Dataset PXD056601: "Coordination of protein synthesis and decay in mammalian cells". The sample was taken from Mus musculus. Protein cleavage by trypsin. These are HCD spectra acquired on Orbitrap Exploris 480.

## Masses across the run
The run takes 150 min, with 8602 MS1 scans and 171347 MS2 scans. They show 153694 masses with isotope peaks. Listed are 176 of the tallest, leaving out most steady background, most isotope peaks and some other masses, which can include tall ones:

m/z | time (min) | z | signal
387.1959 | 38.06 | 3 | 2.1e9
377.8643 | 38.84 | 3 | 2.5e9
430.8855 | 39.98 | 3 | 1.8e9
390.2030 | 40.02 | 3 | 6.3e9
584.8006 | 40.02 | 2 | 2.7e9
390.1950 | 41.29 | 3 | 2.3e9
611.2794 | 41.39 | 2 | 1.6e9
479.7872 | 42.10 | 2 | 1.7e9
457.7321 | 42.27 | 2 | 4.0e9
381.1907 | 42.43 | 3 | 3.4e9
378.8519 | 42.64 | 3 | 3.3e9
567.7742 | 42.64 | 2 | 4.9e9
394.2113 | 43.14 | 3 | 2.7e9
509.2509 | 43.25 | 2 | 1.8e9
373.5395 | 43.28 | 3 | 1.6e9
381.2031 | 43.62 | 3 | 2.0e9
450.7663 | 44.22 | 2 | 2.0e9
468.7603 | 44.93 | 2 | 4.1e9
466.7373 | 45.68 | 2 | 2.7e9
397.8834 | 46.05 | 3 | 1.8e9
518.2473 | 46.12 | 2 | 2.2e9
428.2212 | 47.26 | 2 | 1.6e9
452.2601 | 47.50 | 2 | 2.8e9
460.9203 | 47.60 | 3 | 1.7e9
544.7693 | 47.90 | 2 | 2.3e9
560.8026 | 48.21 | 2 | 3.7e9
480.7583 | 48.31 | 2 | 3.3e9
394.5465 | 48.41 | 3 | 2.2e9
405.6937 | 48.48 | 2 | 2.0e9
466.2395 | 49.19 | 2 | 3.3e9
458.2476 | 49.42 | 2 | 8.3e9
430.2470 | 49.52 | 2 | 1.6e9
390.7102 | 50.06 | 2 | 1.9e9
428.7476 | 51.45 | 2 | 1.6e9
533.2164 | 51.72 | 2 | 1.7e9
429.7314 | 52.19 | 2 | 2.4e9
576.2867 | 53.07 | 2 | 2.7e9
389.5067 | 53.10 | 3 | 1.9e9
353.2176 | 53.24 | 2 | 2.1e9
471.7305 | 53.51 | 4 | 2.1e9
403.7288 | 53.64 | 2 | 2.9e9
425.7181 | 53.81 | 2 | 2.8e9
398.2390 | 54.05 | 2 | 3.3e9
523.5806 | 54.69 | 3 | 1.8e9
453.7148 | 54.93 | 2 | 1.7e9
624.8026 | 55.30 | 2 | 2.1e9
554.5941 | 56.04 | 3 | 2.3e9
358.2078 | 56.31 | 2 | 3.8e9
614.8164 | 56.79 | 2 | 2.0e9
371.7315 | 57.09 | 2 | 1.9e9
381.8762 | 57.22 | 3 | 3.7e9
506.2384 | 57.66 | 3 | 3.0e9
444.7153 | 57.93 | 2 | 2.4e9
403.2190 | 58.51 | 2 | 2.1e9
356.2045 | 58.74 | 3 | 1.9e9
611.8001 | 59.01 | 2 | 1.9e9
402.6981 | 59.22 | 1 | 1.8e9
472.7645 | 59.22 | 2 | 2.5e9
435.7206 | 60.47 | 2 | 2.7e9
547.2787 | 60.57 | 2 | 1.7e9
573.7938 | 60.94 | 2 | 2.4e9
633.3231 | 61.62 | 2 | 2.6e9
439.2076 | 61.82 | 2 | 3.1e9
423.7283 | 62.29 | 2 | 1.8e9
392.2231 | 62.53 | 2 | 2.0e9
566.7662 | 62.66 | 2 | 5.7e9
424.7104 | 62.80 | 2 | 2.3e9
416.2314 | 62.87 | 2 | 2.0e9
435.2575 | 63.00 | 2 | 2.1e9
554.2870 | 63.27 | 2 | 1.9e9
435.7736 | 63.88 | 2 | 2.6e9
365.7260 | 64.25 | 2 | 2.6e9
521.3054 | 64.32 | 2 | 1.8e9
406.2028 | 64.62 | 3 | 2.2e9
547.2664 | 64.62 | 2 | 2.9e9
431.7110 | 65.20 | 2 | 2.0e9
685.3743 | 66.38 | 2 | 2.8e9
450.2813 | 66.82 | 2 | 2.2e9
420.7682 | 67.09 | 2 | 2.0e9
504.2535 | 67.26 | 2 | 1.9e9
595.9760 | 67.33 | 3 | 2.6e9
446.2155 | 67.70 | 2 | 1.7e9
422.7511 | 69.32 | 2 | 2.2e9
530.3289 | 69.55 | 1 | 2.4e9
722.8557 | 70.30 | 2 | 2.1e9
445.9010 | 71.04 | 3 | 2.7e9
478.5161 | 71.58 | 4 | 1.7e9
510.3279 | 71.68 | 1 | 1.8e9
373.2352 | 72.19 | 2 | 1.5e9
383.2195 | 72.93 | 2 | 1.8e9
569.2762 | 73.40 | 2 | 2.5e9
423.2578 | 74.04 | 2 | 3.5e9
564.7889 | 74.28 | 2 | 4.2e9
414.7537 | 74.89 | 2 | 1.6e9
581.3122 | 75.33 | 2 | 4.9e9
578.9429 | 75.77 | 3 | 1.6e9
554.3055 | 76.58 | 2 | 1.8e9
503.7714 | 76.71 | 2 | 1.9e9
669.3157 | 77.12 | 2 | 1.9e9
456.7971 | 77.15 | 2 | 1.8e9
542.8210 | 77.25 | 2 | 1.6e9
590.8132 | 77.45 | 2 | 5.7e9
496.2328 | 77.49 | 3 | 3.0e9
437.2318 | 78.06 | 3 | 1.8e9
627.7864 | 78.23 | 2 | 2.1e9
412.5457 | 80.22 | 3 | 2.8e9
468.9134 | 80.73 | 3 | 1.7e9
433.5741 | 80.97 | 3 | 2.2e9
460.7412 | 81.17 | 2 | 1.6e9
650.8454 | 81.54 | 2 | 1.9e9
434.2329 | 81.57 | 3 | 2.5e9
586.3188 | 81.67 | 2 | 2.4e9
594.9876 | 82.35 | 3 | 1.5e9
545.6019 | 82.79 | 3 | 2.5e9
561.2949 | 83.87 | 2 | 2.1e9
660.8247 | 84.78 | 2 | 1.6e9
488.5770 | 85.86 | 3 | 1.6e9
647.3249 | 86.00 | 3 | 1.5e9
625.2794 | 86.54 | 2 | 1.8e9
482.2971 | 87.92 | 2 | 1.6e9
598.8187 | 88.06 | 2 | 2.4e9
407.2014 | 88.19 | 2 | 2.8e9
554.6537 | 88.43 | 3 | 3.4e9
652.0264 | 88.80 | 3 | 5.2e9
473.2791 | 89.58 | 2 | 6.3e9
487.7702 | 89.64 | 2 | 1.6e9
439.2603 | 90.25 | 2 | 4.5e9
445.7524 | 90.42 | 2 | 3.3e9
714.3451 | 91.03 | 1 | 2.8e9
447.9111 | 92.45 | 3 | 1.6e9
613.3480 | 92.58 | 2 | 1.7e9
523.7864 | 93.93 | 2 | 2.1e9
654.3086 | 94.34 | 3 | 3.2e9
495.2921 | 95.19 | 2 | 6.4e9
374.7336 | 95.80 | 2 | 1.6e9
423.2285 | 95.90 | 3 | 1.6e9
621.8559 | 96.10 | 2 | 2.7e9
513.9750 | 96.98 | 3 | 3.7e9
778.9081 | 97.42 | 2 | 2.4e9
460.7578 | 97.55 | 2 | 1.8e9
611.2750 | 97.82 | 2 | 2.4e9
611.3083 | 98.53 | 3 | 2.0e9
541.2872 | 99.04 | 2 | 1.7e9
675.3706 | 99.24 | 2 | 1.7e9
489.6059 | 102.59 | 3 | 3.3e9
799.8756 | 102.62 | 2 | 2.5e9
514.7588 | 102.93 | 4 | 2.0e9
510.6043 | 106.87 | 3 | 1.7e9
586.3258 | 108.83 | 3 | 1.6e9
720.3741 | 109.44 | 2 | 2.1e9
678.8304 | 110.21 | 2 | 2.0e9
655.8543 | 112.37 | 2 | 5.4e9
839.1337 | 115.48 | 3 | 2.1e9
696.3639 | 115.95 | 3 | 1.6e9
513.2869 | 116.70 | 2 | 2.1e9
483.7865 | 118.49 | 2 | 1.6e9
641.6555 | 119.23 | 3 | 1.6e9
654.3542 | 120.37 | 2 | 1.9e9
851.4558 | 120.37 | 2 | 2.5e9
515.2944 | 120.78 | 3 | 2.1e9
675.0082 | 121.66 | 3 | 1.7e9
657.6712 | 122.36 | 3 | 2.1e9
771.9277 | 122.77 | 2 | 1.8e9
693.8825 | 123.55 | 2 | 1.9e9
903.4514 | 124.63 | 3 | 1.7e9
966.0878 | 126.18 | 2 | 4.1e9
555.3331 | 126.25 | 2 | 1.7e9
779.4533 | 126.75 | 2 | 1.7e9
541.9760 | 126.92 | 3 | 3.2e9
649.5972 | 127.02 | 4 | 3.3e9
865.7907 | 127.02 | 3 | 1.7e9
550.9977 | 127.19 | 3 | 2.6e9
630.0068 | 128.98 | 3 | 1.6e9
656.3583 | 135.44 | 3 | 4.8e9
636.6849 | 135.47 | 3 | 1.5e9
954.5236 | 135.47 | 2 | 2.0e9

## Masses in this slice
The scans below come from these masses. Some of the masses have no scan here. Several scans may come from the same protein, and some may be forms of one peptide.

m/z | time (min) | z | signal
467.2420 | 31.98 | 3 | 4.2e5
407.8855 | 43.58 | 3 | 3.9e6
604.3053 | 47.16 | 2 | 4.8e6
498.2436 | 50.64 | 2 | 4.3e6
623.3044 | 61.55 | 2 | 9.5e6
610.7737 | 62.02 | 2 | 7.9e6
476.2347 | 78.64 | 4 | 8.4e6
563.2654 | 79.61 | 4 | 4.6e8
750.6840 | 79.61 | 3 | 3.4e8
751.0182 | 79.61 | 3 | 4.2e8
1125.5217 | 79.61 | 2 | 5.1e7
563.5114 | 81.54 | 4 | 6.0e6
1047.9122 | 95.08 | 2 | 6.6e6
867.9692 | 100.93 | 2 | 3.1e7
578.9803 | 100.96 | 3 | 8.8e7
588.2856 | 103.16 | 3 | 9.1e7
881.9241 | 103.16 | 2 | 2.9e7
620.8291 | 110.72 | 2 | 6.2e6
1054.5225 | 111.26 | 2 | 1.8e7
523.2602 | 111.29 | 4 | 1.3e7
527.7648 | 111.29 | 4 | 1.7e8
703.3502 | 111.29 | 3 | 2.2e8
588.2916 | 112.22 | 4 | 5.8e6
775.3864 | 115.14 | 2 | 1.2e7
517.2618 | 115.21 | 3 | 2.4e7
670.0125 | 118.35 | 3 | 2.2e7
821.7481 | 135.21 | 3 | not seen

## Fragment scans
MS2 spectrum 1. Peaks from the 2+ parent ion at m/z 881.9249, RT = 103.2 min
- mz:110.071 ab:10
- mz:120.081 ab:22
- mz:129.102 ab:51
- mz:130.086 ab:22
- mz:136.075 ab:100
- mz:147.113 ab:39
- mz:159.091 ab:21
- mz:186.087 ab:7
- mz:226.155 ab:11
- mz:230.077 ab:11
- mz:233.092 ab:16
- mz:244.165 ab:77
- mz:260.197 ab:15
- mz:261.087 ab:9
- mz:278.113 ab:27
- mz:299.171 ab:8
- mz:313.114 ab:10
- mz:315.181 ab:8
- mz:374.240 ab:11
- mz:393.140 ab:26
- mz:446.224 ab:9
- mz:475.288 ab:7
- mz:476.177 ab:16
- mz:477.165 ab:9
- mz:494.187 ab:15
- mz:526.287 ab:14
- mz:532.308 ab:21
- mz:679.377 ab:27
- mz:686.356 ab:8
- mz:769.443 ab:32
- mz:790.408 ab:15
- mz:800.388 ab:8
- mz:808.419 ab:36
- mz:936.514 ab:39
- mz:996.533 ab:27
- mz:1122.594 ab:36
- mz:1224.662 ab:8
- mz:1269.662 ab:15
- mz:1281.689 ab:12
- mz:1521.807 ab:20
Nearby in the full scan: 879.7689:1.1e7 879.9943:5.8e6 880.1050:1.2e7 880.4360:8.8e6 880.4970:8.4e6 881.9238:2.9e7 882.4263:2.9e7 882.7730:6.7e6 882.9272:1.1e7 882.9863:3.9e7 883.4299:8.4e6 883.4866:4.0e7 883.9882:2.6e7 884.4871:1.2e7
Hits:
1) YNDTFWKEFGTNIK: very high
Explained peaks: 120.081 -> F immonium, 129.102 -> y1-H2O+, 130.086 -> y1-NH3+, 136.075 -> Y immonium, 147.113 -> y1+, 159.091 -> W immonium, 230.077 -> internal ND, 260.197 -> y2+, 261.087 -> b2-NH3+, 278.113 -> b2+, 315.181 -> internal WK, 374.240 -> y3+, 393.140 -> b3+, 475.288 -> y4+, 476.177 -> b4-H2O+, 477.165 -> b4-NH3+, 494.187 -> b4+, 532.308 -> y5+, 679.377 -> y6+, 790.408 -> y7-H2O+, 800.388 -> y13++, 808.419 -> y7+, 936.514 -> y8+, 1122.594 -> y9+, 1269.662 -> y10+

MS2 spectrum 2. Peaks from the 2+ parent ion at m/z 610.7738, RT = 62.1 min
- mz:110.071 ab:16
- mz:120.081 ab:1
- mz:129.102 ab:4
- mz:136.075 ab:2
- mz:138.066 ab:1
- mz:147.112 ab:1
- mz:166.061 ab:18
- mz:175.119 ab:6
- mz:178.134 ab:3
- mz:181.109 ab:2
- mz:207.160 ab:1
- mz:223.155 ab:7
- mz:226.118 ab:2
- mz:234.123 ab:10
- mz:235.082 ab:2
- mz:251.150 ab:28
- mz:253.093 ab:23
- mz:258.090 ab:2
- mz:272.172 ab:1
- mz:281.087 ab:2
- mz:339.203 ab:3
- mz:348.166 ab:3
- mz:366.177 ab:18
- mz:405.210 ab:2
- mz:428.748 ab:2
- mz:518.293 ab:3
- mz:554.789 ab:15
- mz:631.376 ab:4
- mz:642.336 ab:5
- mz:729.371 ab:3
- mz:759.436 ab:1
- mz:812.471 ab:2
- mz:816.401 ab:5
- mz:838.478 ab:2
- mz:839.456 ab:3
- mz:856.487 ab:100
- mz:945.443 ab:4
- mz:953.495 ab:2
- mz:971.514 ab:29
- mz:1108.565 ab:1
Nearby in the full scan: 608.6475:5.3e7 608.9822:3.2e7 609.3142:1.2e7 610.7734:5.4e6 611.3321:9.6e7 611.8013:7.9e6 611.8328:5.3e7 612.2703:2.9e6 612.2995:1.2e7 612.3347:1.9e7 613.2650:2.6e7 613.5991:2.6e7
Hits:
1) GSMESSPC(+57.02)LPR: high
Explained peaks: 175.119 -> y1+, 258.090 -> b3-H2O+, 272.172 -> y2+, 642.336 -> y5+, 729.371 -> y6+, 816.401 -> y7+, 945.443 -> y8+
Probably co-isolated: IHDPQLLTER (2+, m/z 611.33): 251.150 -> b2+, 366.177 -> b3+, 405.210 -> y3+, 518.293 -> y4+, 631.376 -> y5+, 759.436 -> y6+, 856.487 -> y7+, 971.514 -> y8+

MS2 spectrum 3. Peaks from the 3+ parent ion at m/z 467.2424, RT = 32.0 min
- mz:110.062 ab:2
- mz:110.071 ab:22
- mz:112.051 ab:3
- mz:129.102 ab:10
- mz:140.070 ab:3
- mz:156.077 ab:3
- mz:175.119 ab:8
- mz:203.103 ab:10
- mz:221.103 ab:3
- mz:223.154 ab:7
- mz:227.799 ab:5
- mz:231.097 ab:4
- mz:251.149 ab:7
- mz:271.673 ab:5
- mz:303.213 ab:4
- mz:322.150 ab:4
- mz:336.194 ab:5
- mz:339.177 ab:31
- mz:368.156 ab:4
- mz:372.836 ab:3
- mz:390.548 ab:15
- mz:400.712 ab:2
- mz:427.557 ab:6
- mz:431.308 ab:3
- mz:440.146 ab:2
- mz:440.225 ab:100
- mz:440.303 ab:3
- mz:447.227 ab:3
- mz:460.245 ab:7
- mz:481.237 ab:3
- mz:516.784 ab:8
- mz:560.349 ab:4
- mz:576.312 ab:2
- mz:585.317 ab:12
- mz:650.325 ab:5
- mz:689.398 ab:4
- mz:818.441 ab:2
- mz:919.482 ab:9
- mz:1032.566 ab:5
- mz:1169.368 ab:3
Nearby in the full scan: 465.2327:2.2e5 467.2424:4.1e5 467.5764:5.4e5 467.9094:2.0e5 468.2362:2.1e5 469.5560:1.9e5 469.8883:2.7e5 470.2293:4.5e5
Hits:
1) TEHLTEEEKKR: very high
Explained peaks: 110.071 -> H immonium, 175.119 -> y1+, 203.103 -> a2+, 231.097 -> b2+, 271.673 -> y4-H2O++, 303.213 -> y2+, 336.194 -> y5-H2O++, 368.156 -> b3+, 390.548 -> y9+++, 400.712 -> y6-H2O++, 431.308 -> y3+, 460.245 -> y7++, 481.237 -> b4+, 516.784 -> y8++, 560.349 -> y4+, 576.312 -> y9-H2O++, 585.317 -> y9++, 689.398 -> y5+, 818.441 -> y6+, 919.482 -> y7+, 1032.566 -> y8+

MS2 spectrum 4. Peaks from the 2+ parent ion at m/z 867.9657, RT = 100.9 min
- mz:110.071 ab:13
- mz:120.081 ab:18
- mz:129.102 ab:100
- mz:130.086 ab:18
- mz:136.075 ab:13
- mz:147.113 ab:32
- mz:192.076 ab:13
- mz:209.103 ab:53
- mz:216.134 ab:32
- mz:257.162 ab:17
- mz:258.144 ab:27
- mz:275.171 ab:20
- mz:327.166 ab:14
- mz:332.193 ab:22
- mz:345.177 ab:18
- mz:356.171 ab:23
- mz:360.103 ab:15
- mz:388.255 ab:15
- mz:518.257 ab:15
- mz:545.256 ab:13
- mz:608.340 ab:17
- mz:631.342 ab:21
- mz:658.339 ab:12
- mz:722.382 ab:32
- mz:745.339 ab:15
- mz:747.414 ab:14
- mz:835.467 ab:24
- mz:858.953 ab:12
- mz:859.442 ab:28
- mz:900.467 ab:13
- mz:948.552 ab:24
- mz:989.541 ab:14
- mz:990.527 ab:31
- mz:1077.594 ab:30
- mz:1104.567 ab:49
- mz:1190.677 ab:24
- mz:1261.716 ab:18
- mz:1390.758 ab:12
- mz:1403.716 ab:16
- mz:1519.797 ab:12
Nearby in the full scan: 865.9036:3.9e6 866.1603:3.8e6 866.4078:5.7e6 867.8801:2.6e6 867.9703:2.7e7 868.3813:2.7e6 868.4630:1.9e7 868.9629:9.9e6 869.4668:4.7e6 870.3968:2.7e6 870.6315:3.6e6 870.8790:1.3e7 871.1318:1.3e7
Hits:
1) SKEEALELINGYIQK: very high
Explained peaks: 129.102 -> y1-H2O+, 130.086 -> y1-NH3+, 136.075 -> Y immonium, 147.113 -> y1+, 216.134 -> b2+, 257.162 -> y2-H2O+, 258.144 -> y2-NH3+, 275.171 -> y2+, 327.166 -> b3-H2O+, 345.177 -> b3+, 388.255 -> y3+, 545.256 -> b5+, 608.340 -> y5+, 658.339 -> b6+, 722.382 -> y6+, 835.467 -> y7+, 858.953 -> p-H2O++, 900.467 -> b8+, 948.552 -> y8+, 1077.594 -> y9+, 1190.677 -> y10+, 1261.716 -> y11+, 1390.758 -> y12+, 1519.797 -> y13+

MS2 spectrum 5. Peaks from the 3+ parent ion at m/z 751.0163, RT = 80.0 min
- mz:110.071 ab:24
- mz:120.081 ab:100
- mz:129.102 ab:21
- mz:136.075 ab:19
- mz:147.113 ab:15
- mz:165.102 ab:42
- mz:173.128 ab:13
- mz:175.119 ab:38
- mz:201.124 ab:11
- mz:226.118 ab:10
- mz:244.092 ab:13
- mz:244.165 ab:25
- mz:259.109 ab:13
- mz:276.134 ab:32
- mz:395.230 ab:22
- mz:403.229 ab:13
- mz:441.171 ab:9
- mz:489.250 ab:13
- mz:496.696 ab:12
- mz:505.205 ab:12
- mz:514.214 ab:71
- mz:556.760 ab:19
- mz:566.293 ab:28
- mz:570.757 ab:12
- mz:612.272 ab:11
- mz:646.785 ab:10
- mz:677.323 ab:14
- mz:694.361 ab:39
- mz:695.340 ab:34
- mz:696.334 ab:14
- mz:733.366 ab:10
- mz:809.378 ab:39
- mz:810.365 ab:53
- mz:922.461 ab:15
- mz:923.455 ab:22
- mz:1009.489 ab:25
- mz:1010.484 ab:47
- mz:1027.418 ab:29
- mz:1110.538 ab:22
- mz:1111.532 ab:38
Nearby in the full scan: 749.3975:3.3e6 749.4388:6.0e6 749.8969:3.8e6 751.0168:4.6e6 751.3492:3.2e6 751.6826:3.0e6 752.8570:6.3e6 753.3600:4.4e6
Hits:
1) FQSSHHSTDITSLDQYVER selected as M+1: high
Explained peaks: 110.071 -> H immonium, 120.081 -> F immonium, 136.075 -> Y immonium, 173.128 -> internal SL-CO, 175.119 -> y1+, 201.124 -> internal SL, 244.092 -> internal DQ, 259.109 -> b2-NH3+, 276.134 -> b2+, 403.229 -> y3+, 441.171 -> internal HSTD, 505.205 -> b9-H2O++, 514.214 -> b9++, 566.293 -> y4+, 570.757 -> b10++, 612.272 -> b11-H2O++, 677.323 -> y5-NH3+, 809.378 -> y6+, 922.461 -> y7+, 1009.489 -> y8+, 1010.484 -> y8+ M+1, 1027.418 -> b9+, 1110.538 -> y9+

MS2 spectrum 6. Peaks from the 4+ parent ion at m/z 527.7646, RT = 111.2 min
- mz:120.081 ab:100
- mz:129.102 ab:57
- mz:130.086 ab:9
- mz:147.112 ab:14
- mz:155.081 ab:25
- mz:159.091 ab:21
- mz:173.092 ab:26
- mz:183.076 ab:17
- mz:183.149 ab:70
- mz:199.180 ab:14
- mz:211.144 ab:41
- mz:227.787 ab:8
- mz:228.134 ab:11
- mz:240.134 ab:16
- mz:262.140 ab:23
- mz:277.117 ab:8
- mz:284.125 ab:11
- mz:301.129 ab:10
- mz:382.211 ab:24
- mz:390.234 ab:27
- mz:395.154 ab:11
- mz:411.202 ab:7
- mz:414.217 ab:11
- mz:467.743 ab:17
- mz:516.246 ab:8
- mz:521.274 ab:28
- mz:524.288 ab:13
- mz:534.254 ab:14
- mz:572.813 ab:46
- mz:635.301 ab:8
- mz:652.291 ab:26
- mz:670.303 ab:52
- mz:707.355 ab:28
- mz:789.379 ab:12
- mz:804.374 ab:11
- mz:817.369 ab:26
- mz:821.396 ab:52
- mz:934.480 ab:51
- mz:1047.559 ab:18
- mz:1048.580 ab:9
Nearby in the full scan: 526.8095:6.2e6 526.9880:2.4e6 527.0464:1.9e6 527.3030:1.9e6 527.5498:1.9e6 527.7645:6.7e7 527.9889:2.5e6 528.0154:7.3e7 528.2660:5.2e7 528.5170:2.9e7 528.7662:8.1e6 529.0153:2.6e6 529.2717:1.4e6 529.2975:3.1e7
Hits:
1) EATEKEFEPLLNWMKDK: very high
Explained peaks: 120.081 -> F immonium, 129.102 -> y1-H2O+, 130.086 -> y1-NH3+, 147.112 -> y1+, 159.091 -> W immonium, 173.092 -> a2+, 183.076 -> b2-H2O+, 183.149 -> internal PL-CO, 211.144 -> internal PL, 228.134 -> internal LN, 262.140 -> y2+, 277.117 -> internal EF, 284.125 -> b3-H2O+, 301.129 -> internal NW, 382.211 -> y9+++, 390.234 -> y3+, 411.202 -> y6++, 467.743 -> y7++, 521.274 -> y4+, 524.288 -> y8++, 534.254 -> internal EKEF, 572.813 -> y9++, 670.303 -> b6-H2O+, 707.355 -> y5+, 804.374 -> y6-NH3+, 817.369 -> b7-H2O+, 821.396 -> y6+, 934.480 -> y7+, 1047.559 -> y8+

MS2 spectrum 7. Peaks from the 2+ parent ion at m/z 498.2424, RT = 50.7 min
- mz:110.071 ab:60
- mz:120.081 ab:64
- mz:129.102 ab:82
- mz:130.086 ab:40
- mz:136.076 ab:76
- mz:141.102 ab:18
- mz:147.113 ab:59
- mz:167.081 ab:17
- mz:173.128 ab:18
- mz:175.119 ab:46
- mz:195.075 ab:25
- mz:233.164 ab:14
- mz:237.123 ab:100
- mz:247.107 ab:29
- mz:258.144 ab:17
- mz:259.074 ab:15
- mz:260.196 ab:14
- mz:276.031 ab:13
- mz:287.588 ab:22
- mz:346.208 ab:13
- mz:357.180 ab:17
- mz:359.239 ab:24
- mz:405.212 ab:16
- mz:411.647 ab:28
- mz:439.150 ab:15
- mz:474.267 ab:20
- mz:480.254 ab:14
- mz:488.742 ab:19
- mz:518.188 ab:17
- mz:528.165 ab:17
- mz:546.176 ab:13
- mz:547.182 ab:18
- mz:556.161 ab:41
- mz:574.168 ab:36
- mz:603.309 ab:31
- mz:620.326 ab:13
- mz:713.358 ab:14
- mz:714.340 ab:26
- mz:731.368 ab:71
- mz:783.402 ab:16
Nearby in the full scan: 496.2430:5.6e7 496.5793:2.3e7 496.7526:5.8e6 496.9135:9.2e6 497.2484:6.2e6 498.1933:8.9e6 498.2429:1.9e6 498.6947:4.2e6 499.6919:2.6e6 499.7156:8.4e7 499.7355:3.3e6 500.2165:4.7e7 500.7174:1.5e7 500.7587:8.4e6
Hits:
1) TYQEDALR: very high
Explained peaks: 136.076 -> Y immonium, 175.119 -> y1+, 237.123 -> a2+, 247.107 -> b2-H2O+, 357.180 -> y6-H2O++, 359.239 -> y3+, 474.267 -> y4+, 603.309 -> y5+, 713.358 -> y6-H2O+, 714.340 -> y6-NH3+, 731.368 -> y6+

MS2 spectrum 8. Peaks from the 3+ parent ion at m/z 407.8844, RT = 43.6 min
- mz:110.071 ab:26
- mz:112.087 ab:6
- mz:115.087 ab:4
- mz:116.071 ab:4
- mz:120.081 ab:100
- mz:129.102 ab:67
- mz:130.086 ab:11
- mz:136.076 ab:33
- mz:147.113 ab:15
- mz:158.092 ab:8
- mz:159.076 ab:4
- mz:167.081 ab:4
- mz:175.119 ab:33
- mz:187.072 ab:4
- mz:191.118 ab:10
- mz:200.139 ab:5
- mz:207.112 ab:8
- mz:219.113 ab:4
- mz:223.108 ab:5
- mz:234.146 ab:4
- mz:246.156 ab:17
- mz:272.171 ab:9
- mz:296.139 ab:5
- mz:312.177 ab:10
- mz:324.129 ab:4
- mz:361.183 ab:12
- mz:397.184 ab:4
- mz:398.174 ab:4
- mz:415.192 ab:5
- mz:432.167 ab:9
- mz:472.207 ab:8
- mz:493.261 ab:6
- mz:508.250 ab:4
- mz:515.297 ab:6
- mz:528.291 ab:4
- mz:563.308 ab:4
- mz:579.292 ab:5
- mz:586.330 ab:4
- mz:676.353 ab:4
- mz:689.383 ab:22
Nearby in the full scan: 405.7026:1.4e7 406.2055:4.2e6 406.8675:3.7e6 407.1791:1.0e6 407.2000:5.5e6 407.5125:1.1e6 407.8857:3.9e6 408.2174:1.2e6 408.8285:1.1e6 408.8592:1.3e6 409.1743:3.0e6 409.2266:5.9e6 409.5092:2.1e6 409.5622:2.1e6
Hits:
1) FADAKPVSTASK: high
Explained peaks: 120.081 -> F immonium, 129.102 -> y1-H2O+, 130.086 -> y1-NH3+, 147.113 -> y1+, 191.118 -> a2+, 219.113 -> b2+, 234.146 -> y2+, 493.261 -> y5+, 689.383 -> y7+

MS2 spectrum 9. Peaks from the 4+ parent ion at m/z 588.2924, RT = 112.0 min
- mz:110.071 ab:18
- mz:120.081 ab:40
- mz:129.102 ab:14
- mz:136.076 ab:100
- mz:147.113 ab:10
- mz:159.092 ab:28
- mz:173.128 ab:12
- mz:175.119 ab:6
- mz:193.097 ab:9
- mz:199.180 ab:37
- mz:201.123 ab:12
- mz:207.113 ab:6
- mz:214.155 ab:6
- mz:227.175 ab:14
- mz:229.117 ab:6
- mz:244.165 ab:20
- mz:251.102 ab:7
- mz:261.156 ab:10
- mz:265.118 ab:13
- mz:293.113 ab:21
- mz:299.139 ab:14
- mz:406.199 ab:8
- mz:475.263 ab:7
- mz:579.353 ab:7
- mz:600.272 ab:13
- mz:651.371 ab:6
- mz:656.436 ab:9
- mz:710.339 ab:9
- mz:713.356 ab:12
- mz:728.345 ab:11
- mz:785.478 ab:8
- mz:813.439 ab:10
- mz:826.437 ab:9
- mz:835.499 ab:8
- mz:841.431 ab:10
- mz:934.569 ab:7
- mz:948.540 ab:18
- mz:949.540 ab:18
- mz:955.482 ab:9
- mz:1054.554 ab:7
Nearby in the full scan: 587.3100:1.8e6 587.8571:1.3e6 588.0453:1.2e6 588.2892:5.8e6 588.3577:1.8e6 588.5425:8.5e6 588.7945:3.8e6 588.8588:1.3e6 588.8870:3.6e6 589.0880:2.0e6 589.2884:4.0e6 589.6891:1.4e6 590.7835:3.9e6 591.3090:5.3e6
Hits:
1) GRWPGSSLYYEVEILSHDNK: high
Explained peaks: 110.071 -> H immonium, 129.102 -> y1-H2O+, 136.076 -> Y immonium, 147.113 -> y1+, 159.092 -> W immonium, 173.128 -> internal SL-CO, 199.180 -> internal IL-CO, 201.123 -> internal SL, 227.175 -> internal IL, 229.117 -> internal EV, 261.156 -> y2+, 265.118 -> internal YE-CO, 293.113 -> internal YE, 600.272 -> y5+, 710.339 -> b7-H2O+, 713.356 -> y6+, 728.345 -> b7+, 813.439 -> a8+, 826.437 -> y7+, 841.431 -> b8+, 955.482 -> y8+, 1054.554 -> y9+

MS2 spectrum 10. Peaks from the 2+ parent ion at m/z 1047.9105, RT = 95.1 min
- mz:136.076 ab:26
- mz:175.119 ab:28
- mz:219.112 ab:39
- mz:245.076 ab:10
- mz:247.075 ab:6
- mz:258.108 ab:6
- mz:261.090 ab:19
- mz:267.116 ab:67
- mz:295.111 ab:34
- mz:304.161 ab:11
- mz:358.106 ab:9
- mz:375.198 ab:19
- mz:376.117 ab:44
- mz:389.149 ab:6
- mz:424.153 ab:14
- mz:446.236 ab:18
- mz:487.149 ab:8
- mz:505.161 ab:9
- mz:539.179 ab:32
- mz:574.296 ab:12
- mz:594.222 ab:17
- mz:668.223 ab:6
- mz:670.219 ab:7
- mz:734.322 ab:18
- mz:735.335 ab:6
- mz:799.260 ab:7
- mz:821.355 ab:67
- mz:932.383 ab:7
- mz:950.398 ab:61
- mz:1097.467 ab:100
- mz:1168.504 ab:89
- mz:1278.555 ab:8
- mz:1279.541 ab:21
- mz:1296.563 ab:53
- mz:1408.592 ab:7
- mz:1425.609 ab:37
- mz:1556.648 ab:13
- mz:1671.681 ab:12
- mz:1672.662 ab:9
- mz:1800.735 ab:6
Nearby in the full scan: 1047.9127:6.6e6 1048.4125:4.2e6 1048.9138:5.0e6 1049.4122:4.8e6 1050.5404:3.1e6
Hits:
1) YMEDMEQAFESC(+57.02)QAAER: very high
Explained peaks: 136.076 -> Y immonium, 175.119 -> y1+, 219.112 -> internal AF, 245.076 -> internal ED, 247.075 -> internal DM, 258.108 -> internal EQ, 261.090 -> internal ME, 267.116 -> a2+, 295.111 -> b2+, 304.161 -> y2+, 358.106 -> internal MED-H2O, 375.198 -> y3+, 376.117 -> internal MED, 389.149 -> internal MEQ, 424.153 -> b3+, 446.236 -> y4+, 505.161 -> internal EDME, 539.179 -> b4+, 574.296 -> y5+, 670.219 -> b5+, 734.322 -> y6+, 799.260 -> b6+, 821.355 -> y7+, 932.383 -> y8-H2O+, 950.398 -> y8+, 1097.467 -> y9+, 1168.504 -> y10+, 1278.555 -> y11-H2O+, 1279.541 -> y11-NH3+, 1296.563 -> y11+, 1425.609 -> y12+, 1556.648 -> y13+, 1671.681 -> y14+

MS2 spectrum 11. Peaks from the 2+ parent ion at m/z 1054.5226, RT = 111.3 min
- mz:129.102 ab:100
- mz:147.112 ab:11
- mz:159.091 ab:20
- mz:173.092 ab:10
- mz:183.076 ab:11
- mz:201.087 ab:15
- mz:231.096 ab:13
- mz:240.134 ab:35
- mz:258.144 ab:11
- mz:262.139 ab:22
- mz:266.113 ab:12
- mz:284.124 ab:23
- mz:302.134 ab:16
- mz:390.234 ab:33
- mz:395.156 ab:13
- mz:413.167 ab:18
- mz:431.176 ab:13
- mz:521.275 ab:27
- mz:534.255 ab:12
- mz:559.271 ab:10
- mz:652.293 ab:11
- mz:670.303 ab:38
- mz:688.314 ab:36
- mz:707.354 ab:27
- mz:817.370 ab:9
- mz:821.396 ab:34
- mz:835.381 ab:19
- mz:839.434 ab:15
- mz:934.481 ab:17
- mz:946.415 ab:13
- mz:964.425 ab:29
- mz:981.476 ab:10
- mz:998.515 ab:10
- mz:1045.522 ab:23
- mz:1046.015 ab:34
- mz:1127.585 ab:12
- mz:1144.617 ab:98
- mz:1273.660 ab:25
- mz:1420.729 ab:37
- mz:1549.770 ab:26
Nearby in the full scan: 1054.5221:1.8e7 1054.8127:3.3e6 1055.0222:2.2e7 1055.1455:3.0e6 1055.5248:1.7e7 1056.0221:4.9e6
Same neutral mass as scan 6, at another charge and at about the same time. Recurring here: that scan's y1+, y2+, y3+, y4+, y5+, y6+ and y7+.
Hits:
1) EATEKEFEPLLNWMKDK: very high
Explained peaks: 129.102 -> y1-H2O+, 147.112 -> y1+, 159.091 -> W immonium, 173.092 -> a2+, 183.076 -> b2-H2O+, 201.087 -> b2+, 231.096 -> internal TE, 240.134 -> internal EK-H2O, 258.144 -> internal EK, 262.139 -> y2+, 284.124 -> b3-H2O+, 302.134 -> b3+, 390.234 -> y3+, 413.167 -> b4-H2O+, 431.176 -> b4+, 521.275 -> y4+, 534.255 -> internal EKEF, 559.271 -> b5+, 670.303 -> b6-H2O+, 688.314 -> b6+, 707.354 -> y5+, 817.370 -> b7-H2O+, 821.396 -> y6+, 835.381 -> b7+, 839.434 -> y13++, 934.481 -> y7+, 946.415 -> b8-H2O+, 964.425 -> b8+, 981.476 -> b16++, 1045.522 -> p-H2O++, 1046.015 -> p-NH3++, 1127.585 -> y9-NH3+, 1144.617 -> y9+, 1273.660 -> y10+, 1420.729 -> y11+, 1549.770 -> y12+

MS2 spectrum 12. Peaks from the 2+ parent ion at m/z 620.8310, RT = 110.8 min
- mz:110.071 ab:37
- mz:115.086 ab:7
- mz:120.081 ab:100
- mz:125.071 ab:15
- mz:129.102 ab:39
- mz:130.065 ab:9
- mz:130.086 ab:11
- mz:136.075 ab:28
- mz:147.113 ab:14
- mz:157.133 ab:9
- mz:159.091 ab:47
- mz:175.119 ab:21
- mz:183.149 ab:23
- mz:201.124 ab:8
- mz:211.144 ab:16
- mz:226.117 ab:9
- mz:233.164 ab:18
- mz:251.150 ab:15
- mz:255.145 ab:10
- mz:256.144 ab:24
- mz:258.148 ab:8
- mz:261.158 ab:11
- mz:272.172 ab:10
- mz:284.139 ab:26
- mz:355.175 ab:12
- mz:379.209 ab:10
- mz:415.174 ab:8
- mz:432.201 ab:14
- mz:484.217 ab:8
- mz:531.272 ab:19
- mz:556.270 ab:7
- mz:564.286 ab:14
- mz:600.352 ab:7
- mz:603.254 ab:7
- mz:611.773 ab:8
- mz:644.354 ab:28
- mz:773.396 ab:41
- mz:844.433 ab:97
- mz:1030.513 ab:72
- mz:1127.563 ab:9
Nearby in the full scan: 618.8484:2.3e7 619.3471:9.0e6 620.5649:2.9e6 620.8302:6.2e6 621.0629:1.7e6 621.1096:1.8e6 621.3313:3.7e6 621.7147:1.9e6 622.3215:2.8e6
Hits:
1) LPWAELVC(+57.02)PR: very high
Explained peaks: 159.091 -> W immonium, 175.119 -> y1+, 183.149 -> a2+, 211.144 -> b2+, 255.145 -> y2-NH3+, 256.144 -> internal PW-CO, 272.172 -> y2+, 284.139 -> internal PW, 355.175 -> internal PWA, 379.209 -> b3-H2O+, 415.174 -> y3-NH3+, 432.201 -> y3+, 484.217 -> internal PWAE, 531.272 -> y4+, 564.286 -> y9++, 644.354 -> y5+, 773.396 -> y6+, 844.433 -> y7+, 1030.513 -> y8+, 1127.563 -> y9+

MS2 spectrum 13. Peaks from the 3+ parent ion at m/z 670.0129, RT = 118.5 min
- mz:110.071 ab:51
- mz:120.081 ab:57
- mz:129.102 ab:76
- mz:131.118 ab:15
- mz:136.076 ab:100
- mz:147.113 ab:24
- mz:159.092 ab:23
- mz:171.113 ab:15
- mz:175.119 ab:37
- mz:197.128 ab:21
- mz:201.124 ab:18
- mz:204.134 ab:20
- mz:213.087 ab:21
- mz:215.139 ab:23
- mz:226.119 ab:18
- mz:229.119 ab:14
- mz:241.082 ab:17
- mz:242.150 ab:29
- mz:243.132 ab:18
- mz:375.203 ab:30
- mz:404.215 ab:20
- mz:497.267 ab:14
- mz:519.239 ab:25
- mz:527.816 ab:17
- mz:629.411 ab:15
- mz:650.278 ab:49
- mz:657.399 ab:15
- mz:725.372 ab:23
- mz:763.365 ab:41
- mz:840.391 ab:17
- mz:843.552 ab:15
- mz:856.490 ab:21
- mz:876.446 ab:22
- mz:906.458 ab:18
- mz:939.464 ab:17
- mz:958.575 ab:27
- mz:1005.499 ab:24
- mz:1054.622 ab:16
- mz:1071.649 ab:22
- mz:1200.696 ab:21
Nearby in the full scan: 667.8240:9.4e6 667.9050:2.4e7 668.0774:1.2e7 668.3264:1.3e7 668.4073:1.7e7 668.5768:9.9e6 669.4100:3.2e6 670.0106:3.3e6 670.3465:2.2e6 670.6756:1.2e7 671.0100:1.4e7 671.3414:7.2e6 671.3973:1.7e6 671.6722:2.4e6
Hits:
1) EEASDYLELDTIKNLVR: high
Explained peaks: 136.076 -> Y immonium, 175.119 -> y1+, 241.082 -> b2-H2O+, 527.816 -> y9-NH3++, 629.411 -> y5+, 657.399 -> y11++, 843.552 -> y7+, 958.575 -> y8+, 1054.622 -> y9-NH3+, 1071.649 -> y9+, 1200.696 -> y10+
Probably co-isolated: EKVGEVTYVELLMDAEGK (3+, m/z 670.67): 147.113 -> y1+, 204.134 -> y2+, 404.215 -> y4+, 519.239 -> y5+, 650.278 -> y6+, 763.365 -> y7+, 876.446 -> y8+, 906.458 -> b8+, 1005.499 -> y9+

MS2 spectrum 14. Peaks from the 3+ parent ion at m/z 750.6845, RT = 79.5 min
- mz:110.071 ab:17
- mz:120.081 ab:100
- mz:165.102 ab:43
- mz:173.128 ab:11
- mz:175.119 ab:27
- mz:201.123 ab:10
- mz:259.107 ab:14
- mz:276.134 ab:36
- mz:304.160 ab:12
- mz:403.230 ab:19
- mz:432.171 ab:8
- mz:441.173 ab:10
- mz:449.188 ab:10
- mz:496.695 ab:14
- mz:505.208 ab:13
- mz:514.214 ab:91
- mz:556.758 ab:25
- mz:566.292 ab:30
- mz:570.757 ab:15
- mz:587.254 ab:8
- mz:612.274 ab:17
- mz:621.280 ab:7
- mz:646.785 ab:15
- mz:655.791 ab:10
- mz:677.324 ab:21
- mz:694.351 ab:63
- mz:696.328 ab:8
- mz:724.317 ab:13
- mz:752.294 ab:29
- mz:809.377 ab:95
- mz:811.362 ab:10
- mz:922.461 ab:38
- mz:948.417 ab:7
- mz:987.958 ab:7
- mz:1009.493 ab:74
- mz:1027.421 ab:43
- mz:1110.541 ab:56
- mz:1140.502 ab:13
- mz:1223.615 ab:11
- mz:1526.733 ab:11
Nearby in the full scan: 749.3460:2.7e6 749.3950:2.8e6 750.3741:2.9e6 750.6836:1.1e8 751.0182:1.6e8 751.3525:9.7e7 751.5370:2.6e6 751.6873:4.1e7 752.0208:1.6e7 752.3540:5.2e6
Hits:
1) FQSSHHSTDITSLDQYVER: very high
Explained peaks: 110.071 -> H immonium, 120.081 -> F immonium, 173.128 -> internal SL-CO, 175.119 -> y1+, 201.123 -> internal SL, 259.107 -> b2-NH3+, 276.134 -> b2+, 304.160 -> y2+, 403.230 -> y3+, 441.173 -> internal HSTD, 449.188 -> internal SSHH, 505.208 -> b9-H2O++, 514.214 -> b9++, 566.292 -> y4+, 570.757 -> b10++, 587.254 -> b5+, 612.274 -> b11-H2O++, 621.280 -> b11++, 655.791 -> b12-H2O++, 677.324 -> y5-NH3+, 694.351 -> y5+, 724.317 -> b6+, 809.377 -> y6+, 922.461 -> y7+, 987.958 -> y17++, 1009.493 -> y8+, 1027.421 -> b9+, 1110.541 -> y9+, 1140.502 -> b10+, 1223.615 -> y10+, 1526.733 -> y13+

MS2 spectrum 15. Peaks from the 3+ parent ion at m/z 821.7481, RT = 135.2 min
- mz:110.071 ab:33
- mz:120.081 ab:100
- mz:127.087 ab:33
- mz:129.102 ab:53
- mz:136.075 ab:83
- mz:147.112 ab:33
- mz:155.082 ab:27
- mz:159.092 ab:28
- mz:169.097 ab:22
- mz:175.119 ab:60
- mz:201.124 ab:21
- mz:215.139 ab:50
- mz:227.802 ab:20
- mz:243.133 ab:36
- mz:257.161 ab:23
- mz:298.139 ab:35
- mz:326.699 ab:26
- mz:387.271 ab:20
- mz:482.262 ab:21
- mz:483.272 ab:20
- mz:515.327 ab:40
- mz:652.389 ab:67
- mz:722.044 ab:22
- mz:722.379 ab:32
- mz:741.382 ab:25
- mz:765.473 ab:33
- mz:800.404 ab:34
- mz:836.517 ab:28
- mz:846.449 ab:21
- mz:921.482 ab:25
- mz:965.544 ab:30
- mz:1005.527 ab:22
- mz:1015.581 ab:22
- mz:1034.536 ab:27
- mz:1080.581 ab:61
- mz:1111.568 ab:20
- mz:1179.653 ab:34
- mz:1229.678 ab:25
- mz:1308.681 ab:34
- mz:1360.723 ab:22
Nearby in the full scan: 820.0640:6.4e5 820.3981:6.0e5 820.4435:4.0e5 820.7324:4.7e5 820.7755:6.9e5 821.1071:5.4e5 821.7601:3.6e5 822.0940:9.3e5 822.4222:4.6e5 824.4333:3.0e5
Hits:
1) LEGPGPAELYQEVDEAIHQLVR: high
Explained peaks: 110.071 -> H immonium, 127.087 -> internal GP-CO, 136.075 -> Y immonium, 155.082 -> internal GP, 169.097 -> internal PA, 175.119 -> y1+, 215.139 -> a2+, 243.133 -> b2+, 257.161 -> y2-NH3+, 298.139 -> internal PAE, 326.699 -> y5++, 387.271 -> y3+, 483.272 -> y8++, 515.327 -> y4+, 652.389 -> y5+, 722.044 -> y19+++, 722.379 -> y19+++ M+1, 765.473 -> y6+, 800.404 -> y13++, 836.517 -> y7+, 846.449 -> b9-H2O+, 921.482 -> y15++, 965.544 -> y8+, 1005.527 -> y17++, 1080.581 -> y9+, 1179.653 -> y10+, 1308.681 -> y11+

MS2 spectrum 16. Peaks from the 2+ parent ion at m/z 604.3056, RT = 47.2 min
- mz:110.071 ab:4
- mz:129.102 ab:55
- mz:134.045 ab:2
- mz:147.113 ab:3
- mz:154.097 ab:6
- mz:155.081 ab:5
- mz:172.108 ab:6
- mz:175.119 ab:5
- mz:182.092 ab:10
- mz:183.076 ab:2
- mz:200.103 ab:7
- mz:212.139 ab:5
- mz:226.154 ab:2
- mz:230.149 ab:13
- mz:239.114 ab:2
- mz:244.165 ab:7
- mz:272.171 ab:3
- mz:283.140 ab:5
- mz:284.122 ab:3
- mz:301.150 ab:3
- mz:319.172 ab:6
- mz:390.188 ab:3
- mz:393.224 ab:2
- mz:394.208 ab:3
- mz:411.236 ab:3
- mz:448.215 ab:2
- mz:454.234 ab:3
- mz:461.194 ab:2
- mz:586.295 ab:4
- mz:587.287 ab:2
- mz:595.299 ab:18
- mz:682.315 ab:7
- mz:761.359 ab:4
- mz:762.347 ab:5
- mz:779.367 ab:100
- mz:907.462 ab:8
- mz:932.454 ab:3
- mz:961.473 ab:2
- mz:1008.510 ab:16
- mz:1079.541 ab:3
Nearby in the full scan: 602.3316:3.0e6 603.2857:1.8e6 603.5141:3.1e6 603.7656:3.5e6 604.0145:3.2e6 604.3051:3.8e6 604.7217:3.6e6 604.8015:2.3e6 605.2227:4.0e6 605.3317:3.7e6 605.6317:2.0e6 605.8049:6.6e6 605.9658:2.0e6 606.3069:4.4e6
Hits:
1) QATAASSVM(+15.99)VAR: very low
2) KMQM(+15.99)TAEKPK: very low
Explained peaks for the leading candidate: 172.108 -> a2+, 175.119 -> y1+, 182.092 -> b2-H2O+, 183.076 -> b2-NH3+, 200.103 -> b2+, 283.140 -> b3-H2O+, 284.122 -> b3-NH3+, 301.150 -> b3+, 454.234 -> y9++, 595.299 -> p-H2O++, 907.462 -> y9+, 1008.510 -> y10+, 1079.541 -> y11+

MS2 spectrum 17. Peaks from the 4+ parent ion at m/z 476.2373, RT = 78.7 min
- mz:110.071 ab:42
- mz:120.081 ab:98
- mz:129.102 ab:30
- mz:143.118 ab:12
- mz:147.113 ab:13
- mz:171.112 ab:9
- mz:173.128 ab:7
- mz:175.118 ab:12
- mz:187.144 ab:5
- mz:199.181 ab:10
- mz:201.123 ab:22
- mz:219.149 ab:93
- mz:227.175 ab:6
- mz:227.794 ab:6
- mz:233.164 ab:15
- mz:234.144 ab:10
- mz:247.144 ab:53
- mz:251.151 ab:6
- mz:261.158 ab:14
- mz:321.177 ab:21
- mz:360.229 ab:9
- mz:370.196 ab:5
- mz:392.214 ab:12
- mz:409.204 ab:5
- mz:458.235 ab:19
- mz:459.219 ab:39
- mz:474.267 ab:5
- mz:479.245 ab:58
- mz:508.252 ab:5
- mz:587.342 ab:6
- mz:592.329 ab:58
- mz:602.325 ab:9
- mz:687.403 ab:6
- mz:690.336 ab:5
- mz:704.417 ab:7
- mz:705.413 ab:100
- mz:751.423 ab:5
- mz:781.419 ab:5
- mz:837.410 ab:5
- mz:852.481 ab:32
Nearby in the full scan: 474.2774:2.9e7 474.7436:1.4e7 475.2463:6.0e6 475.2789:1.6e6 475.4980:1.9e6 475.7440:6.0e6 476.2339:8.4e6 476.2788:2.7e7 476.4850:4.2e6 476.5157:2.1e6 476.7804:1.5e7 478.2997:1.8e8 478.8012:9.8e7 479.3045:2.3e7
Hits:
1) DLSPNHWAEIHQEVAR: high
Explained peaks: 110.071 -> H immonium, 175.118 -> y1+, 201.123 -> a2+, 370.196 -> y6++, 474.267 -> y4+, 602.325 -> y5+, 837.410 -> y14++
Probably co-isolated: VFLISASSK (2+, m/z 476.28): 147.113 -> y1+, 234.144 -> y2+, 247.144 -> b2+, 321.177 -> y3+, 360.229 -> b3+, 392.214 -> y4+, 479.245 -> y5+, 592.329 -> y6+, 705.413 -> y7+, 852.481 -> y8+

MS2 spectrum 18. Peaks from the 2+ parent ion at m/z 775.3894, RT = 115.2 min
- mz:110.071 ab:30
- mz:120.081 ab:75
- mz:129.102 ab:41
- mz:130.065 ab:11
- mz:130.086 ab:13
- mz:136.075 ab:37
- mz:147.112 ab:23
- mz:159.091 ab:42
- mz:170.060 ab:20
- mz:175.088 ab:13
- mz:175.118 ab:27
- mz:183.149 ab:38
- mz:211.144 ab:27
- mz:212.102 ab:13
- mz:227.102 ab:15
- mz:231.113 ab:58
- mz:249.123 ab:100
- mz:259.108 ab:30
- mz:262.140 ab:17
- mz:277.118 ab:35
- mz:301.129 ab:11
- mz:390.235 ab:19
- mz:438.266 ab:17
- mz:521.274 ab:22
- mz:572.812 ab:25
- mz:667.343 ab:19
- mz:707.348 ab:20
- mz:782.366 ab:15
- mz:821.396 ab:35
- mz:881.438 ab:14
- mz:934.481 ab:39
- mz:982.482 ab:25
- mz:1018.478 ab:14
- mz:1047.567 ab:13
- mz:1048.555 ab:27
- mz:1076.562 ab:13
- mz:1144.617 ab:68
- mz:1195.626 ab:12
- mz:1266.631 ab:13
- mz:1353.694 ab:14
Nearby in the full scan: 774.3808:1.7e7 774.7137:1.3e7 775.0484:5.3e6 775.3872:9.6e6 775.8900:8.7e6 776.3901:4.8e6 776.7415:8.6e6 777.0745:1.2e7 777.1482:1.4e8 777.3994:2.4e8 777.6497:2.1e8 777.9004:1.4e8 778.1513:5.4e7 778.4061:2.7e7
Relative to scan 6, the neutral mass is about 558.27 Da lighter. The peaks in common include scan 6's y2+, y3+, y4+, y5+, y6+, y7+, y8+ and y9++.
Hits:
1) EFEPLLNWMKDK: very high
Explained peaks: 120.081 -> F immonium, 129.102 -> y1-H2O+, 130.086 -> y1-NH3+, 147.112 -> y1+, 159.091 -> W immonium, 183.149 -> internal PL-CO, 211.144 -> internal PL, 227.102 -> internal EP, 249.123 -> a2+, 259.108 -> b2-H2O+, 262.140 -> y2+, 277.118 -> b2+, 301.129 -> internal NW, 390.235 -> y3+, 521.274 -> y4+, 572.812 -> y9++, 707.348 -> y5+, 821.396 -> y6+, 934.481 -> y7+, 1047.567 -> y8+, 1144.617 -> y9+

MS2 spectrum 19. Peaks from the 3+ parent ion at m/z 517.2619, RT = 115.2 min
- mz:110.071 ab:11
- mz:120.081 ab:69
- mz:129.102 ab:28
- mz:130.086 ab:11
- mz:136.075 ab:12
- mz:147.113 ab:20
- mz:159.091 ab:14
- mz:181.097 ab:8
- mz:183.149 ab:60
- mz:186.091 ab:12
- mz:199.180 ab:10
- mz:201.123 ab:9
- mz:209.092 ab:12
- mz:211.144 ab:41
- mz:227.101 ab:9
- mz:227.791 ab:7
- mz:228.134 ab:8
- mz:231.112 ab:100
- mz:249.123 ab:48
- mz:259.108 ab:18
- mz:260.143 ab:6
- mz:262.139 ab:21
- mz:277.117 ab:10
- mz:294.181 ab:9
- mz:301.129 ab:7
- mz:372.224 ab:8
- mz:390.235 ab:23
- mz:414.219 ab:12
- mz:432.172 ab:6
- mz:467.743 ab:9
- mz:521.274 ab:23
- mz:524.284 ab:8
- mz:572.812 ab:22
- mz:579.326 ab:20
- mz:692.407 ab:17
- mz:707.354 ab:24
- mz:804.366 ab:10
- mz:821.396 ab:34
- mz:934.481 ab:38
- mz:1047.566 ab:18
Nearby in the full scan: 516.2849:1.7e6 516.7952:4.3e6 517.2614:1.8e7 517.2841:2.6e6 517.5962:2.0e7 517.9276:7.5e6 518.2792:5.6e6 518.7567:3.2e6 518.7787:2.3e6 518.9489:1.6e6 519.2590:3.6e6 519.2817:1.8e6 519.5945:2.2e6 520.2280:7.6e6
The same neutral mass as scan 18, in a different charge state and at about the same time. Shared peaks include that scan's y2+, y3+, y4+, y5+, y6+, y7+, y8+ and y9++.
Hits:
1) EFEPLLNWMKDK: very high
Explained peaks: 120.081 -> F immonium, 129.102 -> y1-H2O+, 130.086 -> y1-NH3+, 147.113 -> y1+, 159.091 -> W immonium, 183.149 -> internal PL-CO, 209.092 -> internal EP-H2O, 211.144 -> internal PL, 227.101 -> internal EP, 228.134 -> internal LN, 249.123 -> a2+, 259.108 -> b2-H2O+, 260.143 -> internal MK, 262.139 -> y2+, 277.117 -> b2+, 301.129 -> internal NW, 372.224 -> y3-H2O+, 390.235 -> y3+, 432.172 -> internal NWM, 467.743 -> y7++, 521.274 -> y4+, 524.284 -> y8++, 572.812 -> y9++, 707.354 -> y5+, 804.366 -> y6-NH3+, 821.396 -> y6+, 934.481 -> y7+, 1047.566 -> y8+

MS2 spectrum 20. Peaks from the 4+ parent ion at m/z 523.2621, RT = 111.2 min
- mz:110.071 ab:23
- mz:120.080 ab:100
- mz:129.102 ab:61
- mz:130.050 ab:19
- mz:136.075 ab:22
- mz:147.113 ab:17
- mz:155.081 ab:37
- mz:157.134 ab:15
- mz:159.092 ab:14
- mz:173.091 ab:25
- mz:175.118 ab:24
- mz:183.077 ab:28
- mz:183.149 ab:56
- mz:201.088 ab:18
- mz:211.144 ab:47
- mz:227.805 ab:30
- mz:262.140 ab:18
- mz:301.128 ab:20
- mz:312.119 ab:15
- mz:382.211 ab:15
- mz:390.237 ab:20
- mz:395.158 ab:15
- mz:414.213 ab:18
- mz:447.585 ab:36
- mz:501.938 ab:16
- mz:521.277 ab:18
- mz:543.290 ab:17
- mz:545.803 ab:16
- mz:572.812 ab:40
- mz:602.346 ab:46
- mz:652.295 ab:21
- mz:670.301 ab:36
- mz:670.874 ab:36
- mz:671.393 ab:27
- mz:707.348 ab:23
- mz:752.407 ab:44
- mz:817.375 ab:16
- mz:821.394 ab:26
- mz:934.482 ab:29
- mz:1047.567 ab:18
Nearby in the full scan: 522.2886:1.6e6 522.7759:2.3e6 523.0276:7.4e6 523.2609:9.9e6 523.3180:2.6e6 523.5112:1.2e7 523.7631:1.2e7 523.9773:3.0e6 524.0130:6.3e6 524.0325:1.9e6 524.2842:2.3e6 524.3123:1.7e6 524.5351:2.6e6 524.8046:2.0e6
Hits:
1) EAT(-18.01)EKEFEPLLNWMKDK: low
2) EATE(-18.01)KEFEPLLNWMKDK: very low
3) EATEKE(-18.01)FEPLLNWMKDK: very low
4) EATEKEFE(-18.01)PLLNWMKDK: very low
The doubt is over which residue is modified.
Explained peaks for the leading candidate: 120.080 -> F immonium, 129.102 -> y1-H2O+, 147.113 -> y1+, 155.081 -> internal AT(-18.01), 159.092 -> W immonium, 173.091 -> a2+, 183.077 -> b2-H2O+, 183.149 -> internal PL-CO, 201.088 -> b2+, 211.144 -> internal PL, 262.140 -> y2+, 301.128 -> internal NW, 382.211 -> y9+++, 390.237 -> y3+, 395.158 -> b4-H2O+, 414.213 -> internal LNW, 521.277 -> y4+, 572.812 -> y9++, 652.295 -> b6-H2O+, 670.301 -> b6+, 707.348 -> y5+, 817.375 -> b7+, 821.394 -> y6+, 934.482 -> y7+, 1047.567 -> y8+

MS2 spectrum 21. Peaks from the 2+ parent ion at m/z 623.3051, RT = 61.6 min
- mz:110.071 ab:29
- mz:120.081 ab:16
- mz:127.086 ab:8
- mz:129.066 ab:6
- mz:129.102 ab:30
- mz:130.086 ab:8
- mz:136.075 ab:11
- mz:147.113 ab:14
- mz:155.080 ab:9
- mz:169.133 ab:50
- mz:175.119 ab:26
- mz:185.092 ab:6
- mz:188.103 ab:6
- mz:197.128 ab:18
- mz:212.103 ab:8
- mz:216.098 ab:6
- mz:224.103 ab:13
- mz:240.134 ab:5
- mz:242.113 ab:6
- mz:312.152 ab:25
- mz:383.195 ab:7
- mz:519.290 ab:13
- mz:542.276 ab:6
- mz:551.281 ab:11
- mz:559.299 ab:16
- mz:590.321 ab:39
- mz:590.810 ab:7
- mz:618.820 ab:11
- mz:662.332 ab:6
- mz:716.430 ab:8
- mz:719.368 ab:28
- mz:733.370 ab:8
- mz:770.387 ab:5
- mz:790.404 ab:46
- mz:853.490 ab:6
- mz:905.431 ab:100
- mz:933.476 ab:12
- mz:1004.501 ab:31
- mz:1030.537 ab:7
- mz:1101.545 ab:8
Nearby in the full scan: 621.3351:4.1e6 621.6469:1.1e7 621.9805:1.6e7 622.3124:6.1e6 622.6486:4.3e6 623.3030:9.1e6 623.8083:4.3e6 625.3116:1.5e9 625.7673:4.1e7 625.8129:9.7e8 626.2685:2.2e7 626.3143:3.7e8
Hits:
1) GSPVDAEASGLSR: very high
Explained peaks: 169.133 -> internal PV-CO, 175.119 -> y1+, 185.092 -> internal SP, 197.128 -> internal PV, 216.098 -> internal ASG, 224.103 -> b3-H2O+, 242.113 -> b3+, 312.152 -> internal PVD, 383.195 -> internal PVDA, 519.290 -> y5+, 542.276 -> y11-H2O++, 551.281 -> y11++, 590.321 -> y6+, 719.368 -> y7+, 790.404 -> y8+, 905.431 -> y9+, 1004.501 -> y10+, 1101.545 -> y11+

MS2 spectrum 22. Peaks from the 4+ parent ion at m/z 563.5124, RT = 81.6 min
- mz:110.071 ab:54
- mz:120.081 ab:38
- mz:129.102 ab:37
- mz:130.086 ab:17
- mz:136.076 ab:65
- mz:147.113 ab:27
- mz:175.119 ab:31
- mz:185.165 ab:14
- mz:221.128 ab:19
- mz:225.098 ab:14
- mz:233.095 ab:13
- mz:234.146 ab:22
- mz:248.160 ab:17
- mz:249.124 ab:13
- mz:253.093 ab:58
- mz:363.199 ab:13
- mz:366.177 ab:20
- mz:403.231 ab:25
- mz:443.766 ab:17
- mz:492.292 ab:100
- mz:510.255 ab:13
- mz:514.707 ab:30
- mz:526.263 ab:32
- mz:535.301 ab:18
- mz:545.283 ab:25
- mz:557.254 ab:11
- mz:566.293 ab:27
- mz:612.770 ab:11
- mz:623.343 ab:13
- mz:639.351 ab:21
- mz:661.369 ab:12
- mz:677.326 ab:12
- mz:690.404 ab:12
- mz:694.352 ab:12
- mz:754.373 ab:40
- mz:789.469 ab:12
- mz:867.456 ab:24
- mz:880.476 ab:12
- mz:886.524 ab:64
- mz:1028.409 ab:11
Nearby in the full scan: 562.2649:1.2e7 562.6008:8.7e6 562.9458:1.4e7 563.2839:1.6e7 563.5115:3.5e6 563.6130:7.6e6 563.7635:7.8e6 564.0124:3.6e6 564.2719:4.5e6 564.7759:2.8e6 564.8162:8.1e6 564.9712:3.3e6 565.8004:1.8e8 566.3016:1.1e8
Compared with scan 14, the neutral mass is about 0.99 Da heavier. The peaks in common include that scan's y1+, y3+, y4+ and y5+. Moved by the same mass, divided by the ion's charge: that scan's b9+ to 1028.409, b9++ to 514.707.
Hits:
1) FQ(+0.98)SSHHSTDITSLDQYVER: moderate
Explained peaks: 110.071 -> H immonium, 120.081 -> F immonium, 136.076 -> Y immonium, 175.119 -> y1+, 249.124 -> a2+, 403.231 -> y3+, 514.707 -> b9++, 566.293 -> y4+, 612.770 -> b11-H2O++, 677.326 -> y5-NH3+, 694.352 -> y5+, 1028.409 -> b9+

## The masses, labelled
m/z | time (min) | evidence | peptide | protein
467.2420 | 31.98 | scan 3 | TEHLTEEEKKR | Ankrd13a
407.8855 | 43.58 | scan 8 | FADAKPVSTASK | Ckap2
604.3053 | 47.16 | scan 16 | QATAASSVM(+15.99)VAR (only a guess) | -
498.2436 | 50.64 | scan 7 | TYQEDALR | Arhgef40
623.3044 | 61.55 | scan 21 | GSPVDAEASGLSR | Arhgef40
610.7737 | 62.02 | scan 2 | GSMESSPC(+57.02)LPR | Arhgef40
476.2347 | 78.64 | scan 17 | DLSPNHWAEIHQEVAR | Arhgef40
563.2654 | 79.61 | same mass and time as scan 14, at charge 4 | FQSSHHSTDITSLDQYVER | Hsp90b1
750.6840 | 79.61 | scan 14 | FQSSHHSTDITSLDQYVER | Hsp90b1
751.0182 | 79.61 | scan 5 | FQSSHHSTDITSLDQYVER selected as M+1 | Hsp90b1
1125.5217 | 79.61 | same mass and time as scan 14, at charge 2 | FQSSHHSTDITSLDQYVER | Hsp90b1
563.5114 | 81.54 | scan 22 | FQ(+0.98)SSHHSTDITSLDQYVER (uncertain) | Hsp90b1, if the peptide is right
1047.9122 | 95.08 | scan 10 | YMEDMEQAFESC(+57.02)QAAER | Pacsin3
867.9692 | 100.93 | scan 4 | SKEEALELINGYIQK | Pin1
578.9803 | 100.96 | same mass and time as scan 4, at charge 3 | SKEEALELINGYIQK | Pin1
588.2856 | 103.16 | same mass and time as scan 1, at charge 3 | YNDTFWKEFGTNIK | Hsp90b1
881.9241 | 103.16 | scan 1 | YNDTFWKEFGTNIK | Hsp90b1
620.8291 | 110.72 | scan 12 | LPWAELVC(+57.02)PR | Arhgef40
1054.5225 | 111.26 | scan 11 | EATEKEFEPLLNWMKDK | Hsp90b1
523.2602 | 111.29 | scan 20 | EAT(-18.01)EKEFEPLLNWMKDK (site uncertain) | Hsp90b1
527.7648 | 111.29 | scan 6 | EATEKEFEPLLNWMKDK | Hsp90b1
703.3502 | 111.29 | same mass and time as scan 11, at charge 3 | EATEKEFEPLLNWMKDK | Hsp90b1
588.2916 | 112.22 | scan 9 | GRWPGSSLYYEVEILSHDNK | Lbr
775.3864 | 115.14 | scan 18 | EFEPLLNWMKDK | Hsp90b1
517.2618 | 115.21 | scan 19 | EFEPLLNWMKDK | Hsp90b1
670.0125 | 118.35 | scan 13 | EEASDYLELDTIKNLVR | Hsp90b1
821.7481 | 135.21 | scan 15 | LEGPGPAELYQEVDEAIHQLVR | Arhgef40

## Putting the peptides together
- Scans 1, 5, 6, 11, 13, 14, 18, 19 and 20: 5 peptides of Endoplasmin (Hsp90b1, P08113). These scans cover residues 253-269, 480-493, 512-530 and 609-625 of its 802 residues. Scan 22 may belong here too.
- Scans 2, 7, 12, 15, 17 and 21: 6 peptides of Rho guanine nucleotide exchange factor 40 (Arhgef40, Q3UPH7). These scans cover residues 39-46, 176-185, 254-266, 665-680, 748-769 and 1190-1200 of its 1517 residues.